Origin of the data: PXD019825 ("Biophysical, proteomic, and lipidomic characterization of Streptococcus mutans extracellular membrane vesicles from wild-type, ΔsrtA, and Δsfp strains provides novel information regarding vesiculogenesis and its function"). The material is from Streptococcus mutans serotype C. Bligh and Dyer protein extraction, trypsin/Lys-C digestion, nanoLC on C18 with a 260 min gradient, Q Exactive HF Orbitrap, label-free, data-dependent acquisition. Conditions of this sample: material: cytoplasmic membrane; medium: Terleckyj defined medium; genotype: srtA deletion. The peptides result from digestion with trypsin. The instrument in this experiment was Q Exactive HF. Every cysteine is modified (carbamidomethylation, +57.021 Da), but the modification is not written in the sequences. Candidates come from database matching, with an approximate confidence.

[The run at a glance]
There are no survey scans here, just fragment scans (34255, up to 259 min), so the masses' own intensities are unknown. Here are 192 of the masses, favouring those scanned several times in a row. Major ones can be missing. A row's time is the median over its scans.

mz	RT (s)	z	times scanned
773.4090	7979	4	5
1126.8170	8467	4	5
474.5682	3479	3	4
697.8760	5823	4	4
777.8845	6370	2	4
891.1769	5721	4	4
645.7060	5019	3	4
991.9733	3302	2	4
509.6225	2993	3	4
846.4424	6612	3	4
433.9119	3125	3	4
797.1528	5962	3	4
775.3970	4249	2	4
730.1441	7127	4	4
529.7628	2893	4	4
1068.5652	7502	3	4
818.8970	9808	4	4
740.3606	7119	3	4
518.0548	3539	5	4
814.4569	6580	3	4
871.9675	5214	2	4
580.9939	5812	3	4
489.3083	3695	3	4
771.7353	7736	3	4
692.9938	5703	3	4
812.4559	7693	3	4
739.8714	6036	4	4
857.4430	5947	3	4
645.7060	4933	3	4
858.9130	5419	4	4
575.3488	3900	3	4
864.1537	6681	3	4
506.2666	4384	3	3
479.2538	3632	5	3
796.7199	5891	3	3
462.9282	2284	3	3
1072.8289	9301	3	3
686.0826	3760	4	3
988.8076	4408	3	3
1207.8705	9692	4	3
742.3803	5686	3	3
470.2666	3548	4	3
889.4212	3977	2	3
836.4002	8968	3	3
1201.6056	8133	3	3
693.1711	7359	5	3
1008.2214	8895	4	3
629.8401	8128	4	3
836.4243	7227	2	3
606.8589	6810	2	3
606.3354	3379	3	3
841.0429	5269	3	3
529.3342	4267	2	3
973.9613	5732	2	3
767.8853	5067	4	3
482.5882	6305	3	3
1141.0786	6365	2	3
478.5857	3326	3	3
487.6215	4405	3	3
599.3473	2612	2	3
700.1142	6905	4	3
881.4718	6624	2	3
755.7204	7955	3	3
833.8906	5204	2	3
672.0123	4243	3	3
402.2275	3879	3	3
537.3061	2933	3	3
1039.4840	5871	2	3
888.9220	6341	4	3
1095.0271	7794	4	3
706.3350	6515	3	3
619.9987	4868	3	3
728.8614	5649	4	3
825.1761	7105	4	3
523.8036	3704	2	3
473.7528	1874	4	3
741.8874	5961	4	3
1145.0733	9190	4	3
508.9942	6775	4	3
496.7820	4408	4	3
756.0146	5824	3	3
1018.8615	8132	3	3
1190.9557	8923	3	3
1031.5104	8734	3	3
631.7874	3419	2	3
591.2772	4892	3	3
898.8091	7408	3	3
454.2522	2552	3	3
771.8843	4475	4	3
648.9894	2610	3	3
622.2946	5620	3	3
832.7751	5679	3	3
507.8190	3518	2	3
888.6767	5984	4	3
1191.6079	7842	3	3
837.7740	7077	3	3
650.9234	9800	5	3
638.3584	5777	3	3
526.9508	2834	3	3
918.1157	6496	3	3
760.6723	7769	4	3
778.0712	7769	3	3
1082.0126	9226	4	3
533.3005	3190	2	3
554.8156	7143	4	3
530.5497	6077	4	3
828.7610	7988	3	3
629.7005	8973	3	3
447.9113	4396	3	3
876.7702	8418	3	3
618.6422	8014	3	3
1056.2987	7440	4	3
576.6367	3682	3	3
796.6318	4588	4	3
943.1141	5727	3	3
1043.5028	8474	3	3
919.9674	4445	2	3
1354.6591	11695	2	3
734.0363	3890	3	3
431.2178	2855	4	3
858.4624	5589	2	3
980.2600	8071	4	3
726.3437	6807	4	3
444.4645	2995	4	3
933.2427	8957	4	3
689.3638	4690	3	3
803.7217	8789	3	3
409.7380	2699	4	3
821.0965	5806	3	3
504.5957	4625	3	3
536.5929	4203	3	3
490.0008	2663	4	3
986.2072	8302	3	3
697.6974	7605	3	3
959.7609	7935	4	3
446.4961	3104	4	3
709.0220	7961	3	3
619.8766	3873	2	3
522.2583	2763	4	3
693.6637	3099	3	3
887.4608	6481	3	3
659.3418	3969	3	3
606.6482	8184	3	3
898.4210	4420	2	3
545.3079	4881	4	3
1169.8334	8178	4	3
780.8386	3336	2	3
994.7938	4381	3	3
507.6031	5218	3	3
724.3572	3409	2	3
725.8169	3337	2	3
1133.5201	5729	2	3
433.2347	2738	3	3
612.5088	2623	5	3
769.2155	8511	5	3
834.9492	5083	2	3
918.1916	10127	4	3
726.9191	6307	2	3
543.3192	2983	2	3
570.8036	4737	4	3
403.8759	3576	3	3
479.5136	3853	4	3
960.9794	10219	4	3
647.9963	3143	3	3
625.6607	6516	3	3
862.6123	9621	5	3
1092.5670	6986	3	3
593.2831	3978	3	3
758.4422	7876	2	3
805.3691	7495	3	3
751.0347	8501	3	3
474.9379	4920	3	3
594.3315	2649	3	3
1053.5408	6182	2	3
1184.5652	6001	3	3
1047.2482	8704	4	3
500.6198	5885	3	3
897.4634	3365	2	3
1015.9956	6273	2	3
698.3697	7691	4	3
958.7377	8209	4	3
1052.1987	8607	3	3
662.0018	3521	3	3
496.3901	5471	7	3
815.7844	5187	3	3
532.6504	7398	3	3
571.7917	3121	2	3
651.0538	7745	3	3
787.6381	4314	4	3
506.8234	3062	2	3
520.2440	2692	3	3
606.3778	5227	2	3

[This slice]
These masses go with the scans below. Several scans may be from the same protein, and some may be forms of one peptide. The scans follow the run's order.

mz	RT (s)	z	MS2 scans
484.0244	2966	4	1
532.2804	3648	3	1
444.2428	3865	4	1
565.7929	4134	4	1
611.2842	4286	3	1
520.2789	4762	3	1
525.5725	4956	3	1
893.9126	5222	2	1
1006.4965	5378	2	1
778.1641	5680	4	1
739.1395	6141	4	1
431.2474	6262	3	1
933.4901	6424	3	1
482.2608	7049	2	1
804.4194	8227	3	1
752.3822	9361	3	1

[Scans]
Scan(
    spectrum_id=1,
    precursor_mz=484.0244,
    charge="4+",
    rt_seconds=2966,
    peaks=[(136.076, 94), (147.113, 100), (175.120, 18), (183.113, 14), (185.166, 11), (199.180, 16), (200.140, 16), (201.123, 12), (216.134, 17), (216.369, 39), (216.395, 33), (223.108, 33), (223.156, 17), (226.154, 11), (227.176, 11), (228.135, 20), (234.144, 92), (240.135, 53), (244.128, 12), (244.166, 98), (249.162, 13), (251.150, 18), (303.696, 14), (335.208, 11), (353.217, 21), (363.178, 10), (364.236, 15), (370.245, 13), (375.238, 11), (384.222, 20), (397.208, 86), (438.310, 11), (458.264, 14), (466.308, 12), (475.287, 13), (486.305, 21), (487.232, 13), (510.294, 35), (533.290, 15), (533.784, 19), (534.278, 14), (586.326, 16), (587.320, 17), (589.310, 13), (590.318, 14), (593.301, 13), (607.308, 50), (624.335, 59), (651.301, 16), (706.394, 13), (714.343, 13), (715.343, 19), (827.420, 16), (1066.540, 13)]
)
Peptide: QKIIENNKDILNLYSK [fairly high, 90%]
From: SMEK domain-containing protein (SMU_1773c, Q8DSK8)
Fragment matches: 136.076: imm Y, 147.113: y1, 199.180: internal II-CO, 200.140: internal LN-CO, 216.134: y2-H2O, 227.176: internal II, 228.135: internal LN, 234.144: y2, 240.135: b2-NH3, 244.128: internal KD, 353.217: b3-NH3, 370.245: b3, 397.208: y3, 510.294: y4, 533.290: b9-H2O 2+, 533.784: b9-NH3 2+, 590.318: b10-NH3 2+, 607.308: y5-NH3, 624.335: y5

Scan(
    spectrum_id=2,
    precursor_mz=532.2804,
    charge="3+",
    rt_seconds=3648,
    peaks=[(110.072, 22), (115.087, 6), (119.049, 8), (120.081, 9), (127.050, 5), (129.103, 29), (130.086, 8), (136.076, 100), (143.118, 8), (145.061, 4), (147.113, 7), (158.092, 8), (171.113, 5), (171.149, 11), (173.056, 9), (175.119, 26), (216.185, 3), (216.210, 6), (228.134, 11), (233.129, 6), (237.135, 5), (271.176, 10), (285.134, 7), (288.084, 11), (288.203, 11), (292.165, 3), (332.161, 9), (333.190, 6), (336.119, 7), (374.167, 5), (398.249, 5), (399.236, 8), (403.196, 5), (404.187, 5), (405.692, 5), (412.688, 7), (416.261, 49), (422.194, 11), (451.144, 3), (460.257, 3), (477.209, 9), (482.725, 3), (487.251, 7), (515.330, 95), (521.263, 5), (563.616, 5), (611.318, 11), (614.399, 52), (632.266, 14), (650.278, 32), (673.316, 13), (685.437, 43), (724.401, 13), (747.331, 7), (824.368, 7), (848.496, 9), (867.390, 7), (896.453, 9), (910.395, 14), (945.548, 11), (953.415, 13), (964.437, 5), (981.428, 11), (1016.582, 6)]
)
Peptide: DGDYKAPYAVVQLR [high, 99%]
From: Methylenetetrahydrofolate--tRNA-(uracil-5-)-methyltransferase TrmFO (trmFO, P05428)
Fragment matches: 136.076: imm Y, 143.118: internal AV-CO, 145.061: a2, 158.092: y1-NH3, 171.113: internal AV, 173.056: b2, 175.119: y1, 228.134: internal VQ, 271.176: y2-NH3, 288.084: b3, 288.203: y2, 292.165: internal YK, 332.161: internal APY, 336.119: internal GDY, 374.167: b7 2+, 398.249: y3-H2O, 399.236: y3-NH3, 403.196: internal APYA, 416.261: y3, 451.144: b4, 460.257: internal YKAP, 515.330: y4, 614.399: y5, 632.266: b6-H2O, 650.278: b6, 685.437: y6, 747.331: b7, 848.496: y7, 910.395: b8, 945.548: y8, 981.428: b9, 1016.582: y9
Probable co-eluting peptide: FHHVSTDEVYGDLPLREDLPGHGEGPGEK (6+, m/z 532.09): 147.113: y1, 285.134: b2, 422.194: b3, 487.251: y5, 521.263: b4, 673.316: y7, 824.368: b7, 867.390: y9, 953.415: b8

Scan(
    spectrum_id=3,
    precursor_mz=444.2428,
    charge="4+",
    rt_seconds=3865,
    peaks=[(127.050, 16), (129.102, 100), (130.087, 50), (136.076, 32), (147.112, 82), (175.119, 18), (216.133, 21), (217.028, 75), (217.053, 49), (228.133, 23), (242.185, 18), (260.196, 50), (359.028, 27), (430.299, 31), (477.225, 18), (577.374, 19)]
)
Peptide: SKHFQPMNINFGIIK [fairly high, 90%]
From: Methylenetetrahydrofolate--tRNA-(uracil-5-)-methyltransferase TrmFO (trmFO, P05428)
Fragment matches: 129.102: y1-H2O, 130.087: y1-NH3, 147.112: y1, 216.133: b2, 228.133: internal NI, 242.185: y2-H2O, 260.196: y2, 430.299: y4, 577.374: y5

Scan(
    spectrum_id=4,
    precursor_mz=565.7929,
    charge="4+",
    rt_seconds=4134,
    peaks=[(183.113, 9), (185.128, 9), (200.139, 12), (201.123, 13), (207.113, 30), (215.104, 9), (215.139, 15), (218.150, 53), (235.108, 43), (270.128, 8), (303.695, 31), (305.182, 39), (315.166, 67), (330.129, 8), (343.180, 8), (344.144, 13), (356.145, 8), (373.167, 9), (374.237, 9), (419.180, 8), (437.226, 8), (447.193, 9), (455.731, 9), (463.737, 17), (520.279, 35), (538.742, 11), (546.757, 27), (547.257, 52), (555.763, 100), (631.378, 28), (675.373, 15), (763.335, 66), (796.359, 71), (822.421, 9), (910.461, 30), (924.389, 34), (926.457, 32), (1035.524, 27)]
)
Peptide: unassigned

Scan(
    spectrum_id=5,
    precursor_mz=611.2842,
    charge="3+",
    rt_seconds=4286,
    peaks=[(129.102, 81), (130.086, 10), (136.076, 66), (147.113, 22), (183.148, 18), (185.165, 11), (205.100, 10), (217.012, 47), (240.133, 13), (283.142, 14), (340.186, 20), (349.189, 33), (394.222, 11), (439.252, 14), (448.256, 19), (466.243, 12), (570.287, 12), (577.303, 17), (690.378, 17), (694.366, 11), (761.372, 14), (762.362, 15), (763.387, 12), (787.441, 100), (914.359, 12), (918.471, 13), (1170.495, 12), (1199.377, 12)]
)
Peptide: EKYFEGCMPIEVMAK [high, 99%]
From: Methylenetetrahydrofolate--tRNA-(uracil-5-)-methyltransferase TrmFO (trmFO, P05428)
Fragment matches: 129.102: y1-H2O, 130.086: y1-NH3, 136.076: imm Y, 147.113: y1, 240.133: b2-H2O, 340.186: internal PIE, 349.189: y3, 394.222: y7 2+, 439.252: internal PIEV, 448.256: y4, 577.303: y5, 690.378: y6, 787.441: y7, 914.359: b7, 918.471: y8

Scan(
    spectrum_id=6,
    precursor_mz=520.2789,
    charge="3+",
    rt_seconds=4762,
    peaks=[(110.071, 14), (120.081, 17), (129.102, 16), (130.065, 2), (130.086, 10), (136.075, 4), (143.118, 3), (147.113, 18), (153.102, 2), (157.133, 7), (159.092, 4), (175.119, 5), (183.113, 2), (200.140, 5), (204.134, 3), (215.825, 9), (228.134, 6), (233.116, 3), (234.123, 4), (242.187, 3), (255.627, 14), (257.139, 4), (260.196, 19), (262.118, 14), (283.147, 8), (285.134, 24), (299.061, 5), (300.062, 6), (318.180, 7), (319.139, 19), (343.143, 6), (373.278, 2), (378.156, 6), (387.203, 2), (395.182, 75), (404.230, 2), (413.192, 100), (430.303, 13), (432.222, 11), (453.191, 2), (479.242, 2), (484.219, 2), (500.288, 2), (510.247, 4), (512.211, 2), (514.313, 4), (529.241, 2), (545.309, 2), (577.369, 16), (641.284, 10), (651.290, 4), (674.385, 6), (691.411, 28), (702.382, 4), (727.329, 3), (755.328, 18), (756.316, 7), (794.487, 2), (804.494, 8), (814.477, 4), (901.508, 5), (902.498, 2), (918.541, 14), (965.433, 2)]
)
Relative to scan 3, this peptide measures about 215.13 Da lighter. Shared peaks include scan 3's y1, y2, y4 and y5.
Peptide: HFQPMNINFGIIK [high, 99%]
From: Methylenetetrahydrofolate--tRNA-(uracil-5-)-methyltransferase TrmFO (trmFO, P05428)
Fragment matches: 110.071: imm H, 120.081: imm F, 129.102: y1-H2O, 130.086: y1-NH3, 147.113: y1, 200.140: internal NI-CO, 228.134: internal NI, 234.123: internal NF-CO, 242.187: y2-H2O, 255.627: b4 2+, 257.139: a2, 260.196: y2, 262.118: internal NF, 285.134: b2, 318.180: internal FGI, 319.139: internal NFG, 343.143: internal PMN, 373.278: y3, 395.182: b3-H2O, 413.192: b3, 430.303: y4, 432.222: internal INFG, 510.247: b4, 577.369: y5, 641.284: b5, 674.385: y6-NH3, 691.411: y6, 727.329: a6, 755.328: b6, 804.494: y7, 901.508: y8-NH3, 918.541: y8, 965.433: b8-NH3

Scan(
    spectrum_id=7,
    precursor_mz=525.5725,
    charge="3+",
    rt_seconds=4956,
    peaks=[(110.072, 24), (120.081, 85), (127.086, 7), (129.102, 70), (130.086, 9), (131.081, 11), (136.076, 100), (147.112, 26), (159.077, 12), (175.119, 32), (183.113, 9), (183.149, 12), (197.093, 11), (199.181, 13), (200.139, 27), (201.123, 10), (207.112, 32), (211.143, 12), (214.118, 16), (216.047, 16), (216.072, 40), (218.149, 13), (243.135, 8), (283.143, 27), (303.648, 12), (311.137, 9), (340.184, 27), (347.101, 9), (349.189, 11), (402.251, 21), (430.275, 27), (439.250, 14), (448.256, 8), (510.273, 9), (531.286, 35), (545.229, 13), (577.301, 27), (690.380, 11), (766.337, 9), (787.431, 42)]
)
Relative to scan 5, the neutral mass is about 257.14 Da lighter. The peaks in common include scan 5's y1, y3, y4, y5, y6 and y7.
Peptide: YFEGCMPIEVMAK [high, 99%]
From: Methylenetetrahydrofolate--tRNA-(uracil-5-)-methyltransferase TrmFO (trmFO, P05428)
Fragment matches: 120.081: imm F, 129.102: y1-H2O, 130.086: y1-NH3, 136.076: imm Y, 147.112: y1, 183.149: internal PI-CO, 200.139: y2-H2O, 201.123: y2-NH3, 211.143: internal PI, 218.149: y2, 283.143: a2, 311.137: b2, 340.184: internal PIE, 347.101: internal EGC, 349.189: y3, 439.250: internal PIEV, 448.256: y4, 577.301: y5, 690.380: y6, 787.431: y7

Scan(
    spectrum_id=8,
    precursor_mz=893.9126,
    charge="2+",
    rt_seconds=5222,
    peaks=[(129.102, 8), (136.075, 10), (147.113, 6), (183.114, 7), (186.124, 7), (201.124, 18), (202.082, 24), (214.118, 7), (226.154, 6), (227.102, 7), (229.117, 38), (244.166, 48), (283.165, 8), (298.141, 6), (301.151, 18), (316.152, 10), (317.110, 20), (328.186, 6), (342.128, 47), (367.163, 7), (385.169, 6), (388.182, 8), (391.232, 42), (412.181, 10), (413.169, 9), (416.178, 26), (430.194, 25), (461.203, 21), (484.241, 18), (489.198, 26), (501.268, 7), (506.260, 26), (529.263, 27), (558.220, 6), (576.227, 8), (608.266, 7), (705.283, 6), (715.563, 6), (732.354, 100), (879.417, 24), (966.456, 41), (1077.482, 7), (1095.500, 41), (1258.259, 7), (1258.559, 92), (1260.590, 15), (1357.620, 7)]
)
Peptide: LDSNVYESFPEDFPK [high, 99%]
From: SMEK domain-containing protein (SMU_1773c, Q8DSK8)
Fragment matches: 129.102: y1-H2O, 136.075: imm Y, 147.113: y1, 186.124: internal NV-CO, 201.124: a2, 202.082: internal SN, 214.118: internal NV, 226.154: y2-H2O, 227.102: internal PE, 229.117: b2, 244.166: y2, 298.141: b3-H2O, 301.151: internal SNV, 316.152: b3, 317.110: internal DSN, 342.128: internal PED, 391.232: y3, 412.181: b4-H2O, 413.169: b4-NH3, 416.178: internal DSNV, 430.194: b4, 461.203: internal ESFP, 489.198: internal FPED, 501.268: a5, 506.260: y4, 529.263: b5, 732.354: y6, 879.417: y7, 966.456: y8, 1077.482: y9-H2O, 1095.500: y9, 1258.559: y10, 1357.620: y11

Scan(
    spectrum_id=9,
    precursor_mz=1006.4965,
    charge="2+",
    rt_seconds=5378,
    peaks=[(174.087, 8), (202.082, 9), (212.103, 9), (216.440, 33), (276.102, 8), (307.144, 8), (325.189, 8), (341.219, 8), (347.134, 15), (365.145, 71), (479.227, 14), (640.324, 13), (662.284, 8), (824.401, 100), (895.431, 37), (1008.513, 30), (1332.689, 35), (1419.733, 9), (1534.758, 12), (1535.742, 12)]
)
Peptide: NSYIDSPNLLAPTFATCK [high, 99%]
From: Methylenetetrahydrofolate--tRNA-(uracil-5-)-methyltransferase TrmFO (trmFO, P05428)
Fragment matches: 174.087: a2, 202.082: b2, 212.103: internal PN, 307.144: y2, 325.189: internal PNL, 341.219: internal NLL, 347.134: b3-H2O, 365.145: b3, 479.227: y4, 662.284: b6-H2O, 824.401: y7, 895.431: y8, 1008.513: y9, 1332.689: y12, 1419.733: y13, 1534.758: y14

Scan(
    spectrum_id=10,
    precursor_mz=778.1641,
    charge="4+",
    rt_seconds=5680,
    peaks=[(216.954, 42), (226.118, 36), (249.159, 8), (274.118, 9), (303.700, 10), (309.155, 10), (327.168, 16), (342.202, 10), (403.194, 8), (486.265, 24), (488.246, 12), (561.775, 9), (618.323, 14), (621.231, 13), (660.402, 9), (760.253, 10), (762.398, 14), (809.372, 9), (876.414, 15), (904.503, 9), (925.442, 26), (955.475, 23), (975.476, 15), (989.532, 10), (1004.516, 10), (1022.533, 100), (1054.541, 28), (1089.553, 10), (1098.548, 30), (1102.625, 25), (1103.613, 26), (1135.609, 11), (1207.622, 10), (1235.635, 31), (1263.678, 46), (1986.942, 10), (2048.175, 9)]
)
Peptide: RFKDEEAVIFPQTTAIGALPYYITHTK [fairly high, 90%]
From: Methylenetetrahydrofolate--tRNA-(uracil-5-)-methyltransferase TrmFO (trmFO, P05428)
Fragment matches: 226.118: b5 3+, 309.155: internal PQT-H2O, 327.168: internal PQT, 403.194: b6 2+, 486.265: y4, 488.246: b8 2+, 618.323: b10 2+, 876.414: b7, 975.476: b8, 1004.516: y8-H2O, 1022.533: y8, 1135.609: y9, 1235.635: b10, 1263.678: y11

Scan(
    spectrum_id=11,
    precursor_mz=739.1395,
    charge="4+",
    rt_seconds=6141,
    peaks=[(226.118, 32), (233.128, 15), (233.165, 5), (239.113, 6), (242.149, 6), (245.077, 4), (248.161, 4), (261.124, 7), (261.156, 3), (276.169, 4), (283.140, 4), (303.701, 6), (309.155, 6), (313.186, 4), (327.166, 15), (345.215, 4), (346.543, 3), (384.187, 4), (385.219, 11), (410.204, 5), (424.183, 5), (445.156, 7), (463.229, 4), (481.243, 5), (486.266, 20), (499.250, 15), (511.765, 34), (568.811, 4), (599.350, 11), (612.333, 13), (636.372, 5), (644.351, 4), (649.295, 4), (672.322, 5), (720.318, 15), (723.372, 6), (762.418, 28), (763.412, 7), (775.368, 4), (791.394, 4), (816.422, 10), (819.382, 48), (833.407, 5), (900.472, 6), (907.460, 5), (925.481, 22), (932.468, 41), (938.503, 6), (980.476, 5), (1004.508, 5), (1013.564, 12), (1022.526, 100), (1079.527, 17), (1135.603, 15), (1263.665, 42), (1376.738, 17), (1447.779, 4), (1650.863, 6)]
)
Relative to scan 10, the neutral mass is about 156.10 Da lighter. Recurring here: that scan's y4, y8, y9 and y11. Shifted by that mass, divided by the ion's charge: that scan's b7 to 720.318 (b6 here), b8 to 819.382 (b7 here), b8 2+ to 410.204 (b7 2+ here), b10 to 1079.527 (b9 here).
Peptide: FKDEEAVIFPQTTAIGALPYYITHTK [high, 99%]
From: Methylenetetrahydrofolate--tRNA-(uracil-5-)-methyltransferase TrmFO (trmFO, P05428)
Fragment matches: 226.118: internal PQ, 233.128: internal PY-CO, 239.113: internal TH, 242.149: internal AIG, 245.077: internal DE, 248.161: y2, 261.124: internal PY, 276.169: b2, 309.155: internal PQT-H2O, 313.186: internal AIGA, 327.166: internal PQT, 385.219: y3, 410.204: b7 2+, 424.183: internal PYY, 445.156: internal DEEA, 486.266: y4, 499.250: internal PQTTA, 511.765: y8 2+, 599.350: y5, 612.333: internal PQTTAI, 720.318: b6, 762.418: y6, 791.394: a7, 819.382: b7, 907.460: y7-H2O, 925.481: y7, 932.468: b8, 1004.508: y8-H2O, 1022.526: y8, 1079.527: b9, 1135.603: y9, 1263.665: y11, 1376.738: y12, 1447.779: y13

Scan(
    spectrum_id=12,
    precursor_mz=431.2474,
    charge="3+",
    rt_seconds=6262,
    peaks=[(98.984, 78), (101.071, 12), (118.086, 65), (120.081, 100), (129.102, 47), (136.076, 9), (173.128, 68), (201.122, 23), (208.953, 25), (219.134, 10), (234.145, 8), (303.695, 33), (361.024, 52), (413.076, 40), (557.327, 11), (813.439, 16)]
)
Peptide: SLKDLQQFLTV [high, 99%]
From: Methylenetetrahydrofolate--tRNA-(uracil-5-)-methyltransferase TrmFO (trmFO, P05428)
Fragment matches: 101.071: imm Q, 118.086: y1, 120.081: imm F, 173.128: a2, 201.122: b2, 219.134: y2, 557.327: b5, 813.439: b7

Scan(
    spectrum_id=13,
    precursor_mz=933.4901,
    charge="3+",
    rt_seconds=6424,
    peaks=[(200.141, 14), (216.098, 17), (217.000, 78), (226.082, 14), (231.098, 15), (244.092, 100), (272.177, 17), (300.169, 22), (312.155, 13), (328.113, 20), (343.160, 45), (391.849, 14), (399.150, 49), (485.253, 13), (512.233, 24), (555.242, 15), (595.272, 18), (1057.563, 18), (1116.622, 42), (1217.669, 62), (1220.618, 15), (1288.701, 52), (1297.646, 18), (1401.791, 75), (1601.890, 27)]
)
Peptide: NEVTEIPDDAITVIATGPLTSDSLAKK [fairly high, 90%]
From: Methylenetetrahydrofolate--tRNA-(uracil-5-)-methyltransferase TrmFO (trmFO, P05428)
Fragment matches: 216.098: a2, 226.082: b2-H2O, 231.098: internal TE, 244.092: b2, 328.113: internal PDD, 343.160: b3, 399.150: internal PDDA, 512.233: internal PDDAI, 555.242: b5-H2O, 1116.622: y11, 1217.669: y12, 1288.701: y13, 1401.791: y14

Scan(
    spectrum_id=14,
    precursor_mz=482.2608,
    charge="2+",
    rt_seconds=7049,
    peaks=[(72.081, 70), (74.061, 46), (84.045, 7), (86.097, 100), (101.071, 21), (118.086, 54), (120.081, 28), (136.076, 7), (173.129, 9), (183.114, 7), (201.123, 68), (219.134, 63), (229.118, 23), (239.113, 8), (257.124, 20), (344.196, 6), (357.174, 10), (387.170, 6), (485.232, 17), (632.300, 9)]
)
Compared with scan 12, this peptide measures about 328.21 Da lighter. Shared peaks include scan 12's y1 and y2. Shifted by that mass: that scan's b5 to 229.118 (b2 here), b7 to 485.232 (b4 here).
Peptide: DLQQFLTV [high, 99%]
From: Methylenetetrahydrofolate--tRNA-(uracil-5-)-methyltransferase TrmFO (trmFO, P05428)
Fragment matches: 72.081: imm V, 74.061: imm T, 84.045: imm Q-NH3, 86.097: imm L/I, 101.071: imm Q, 118.086: y1, 120.081: imm F, 201.123: a2, 219.134: y2, 229.118: b2, 257.124: internal QQ, 357.174: b3, 485.232: b4, 632.300: b5

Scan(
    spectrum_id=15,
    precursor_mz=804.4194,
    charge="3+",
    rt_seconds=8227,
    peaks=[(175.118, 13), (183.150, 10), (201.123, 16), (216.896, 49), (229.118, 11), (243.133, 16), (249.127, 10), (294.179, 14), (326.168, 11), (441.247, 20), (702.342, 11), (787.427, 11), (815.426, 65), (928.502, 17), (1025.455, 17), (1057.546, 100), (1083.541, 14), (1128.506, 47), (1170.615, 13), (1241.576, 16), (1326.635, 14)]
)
Peptide: REISESILEILDENSEIFFK [fairly high, 90%]
From: SMEK domain-containing protein (SMU_1773c, Q8DSK8)
Fragment matches: 201.123: internal IS, 229.118: internal LD, 243.133: internal EI, 294.179: y2, 441.247: y3, 702.342: b6, 787.427: a7, 815.426: b7, 928.502: b8, 1057.546: b9, 1128.506: y9, 1170.615: b10, 1241.576: y10

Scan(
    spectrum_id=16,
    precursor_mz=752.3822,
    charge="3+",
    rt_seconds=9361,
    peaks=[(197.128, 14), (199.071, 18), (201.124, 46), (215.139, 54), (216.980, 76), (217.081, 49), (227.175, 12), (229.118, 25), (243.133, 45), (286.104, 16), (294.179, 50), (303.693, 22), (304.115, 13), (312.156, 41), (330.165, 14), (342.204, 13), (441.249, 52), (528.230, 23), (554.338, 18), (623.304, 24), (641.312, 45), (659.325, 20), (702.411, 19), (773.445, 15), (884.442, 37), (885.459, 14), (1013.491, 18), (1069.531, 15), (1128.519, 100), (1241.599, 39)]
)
Against scan 15, this peptide measures about 156.11 Da lighter. The peaks in common include that scan's y2, y3, y9 and y10. Shifted by that mass: scan 15's b7 to 659.325 (b6 here).
Peptide: EISESILEILDENSEIFFK [high, 99%]
From: SMEK domain-containing protein (SMU_1773c, Q8DSK8)
Fragment matches: 199.071: internal SE-H2O, 201.124: internal IS, 215.139: a2, 217.081: internal SE, 227.175: internal IL, 229.118: internal LD, 243.133: b2, 286.104: internal SES-H2O, 294.179: y2, 304.115: internal SES, 312.156: b3-H2O, 330.165: b3, 342.204: internal ILD, 441.249: y3, 528.230: b5-H2O, 554.338: y4, 641.312: b6-H2O, 659.325: b6, 884.442: y7, 1013.491: y8, 1128.519: y9, 1241.599: y10

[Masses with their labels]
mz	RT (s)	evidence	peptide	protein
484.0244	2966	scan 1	QKIIENNKDILNLYSK	SMEK domain-containing protein (Q8DSK8)
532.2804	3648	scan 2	DGDYKAPYAVVQLR	trmFO
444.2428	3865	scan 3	SKHFQPMNINFGIIK	trmFO
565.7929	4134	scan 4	unknown	-
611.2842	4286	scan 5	EKYFEGCMPIEVMAK	trmFO
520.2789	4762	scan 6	HFQPMNINFGIIK	trmFO
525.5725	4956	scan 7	YFEGCMPIEVMAK	trmFO
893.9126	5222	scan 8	LDSNVYESFPEDFPK	SMEK domain-containing protein (Q8DSK8)
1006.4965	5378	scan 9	NSYIDSPNLLAPTFATCK	trmFO
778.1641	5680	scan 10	RFKDEEAVIFPQTTAIGALPYYITHTK	trmFO
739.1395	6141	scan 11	FKDEEAVIFPQTTAIGALPYYITHTK	trmFO
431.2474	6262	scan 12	SLKDLQQFLTV	trmFO
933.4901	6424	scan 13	NEVTEIPDDAITVIATGPLTSDSLAKK	trmFO
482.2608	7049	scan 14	DLQQFLTV	trmFO
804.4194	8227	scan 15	REISESILEILDENSEIFFK	SMEK domain-containing protein (Q8DSK8)
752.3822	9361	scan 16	EISESILEILDENSEIFFK	SMEK domain-containing protein (Q8DSK8)

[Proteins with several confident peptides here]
- Scans 1, 8, 15 and 16: 4 peptides of SMEK domain-containing protein (SMU_1773c, Q8DSK8). These scans cover residues 191-210, 236-251 and 282-296 of its 311 residues.
- Scans 2, 3, 5, 6, 7, 9, 10, 11, 12, 13 and 14: 11 peptides of Methylenetetrahydrofolate--tRNA-(uracil-5-)-methyltransferase TrmFO (trmFO, P05428). These scans cover residues 121-147, 221-235, 262-275, 322-339, 372-413 and 434-444 of its 444 residues.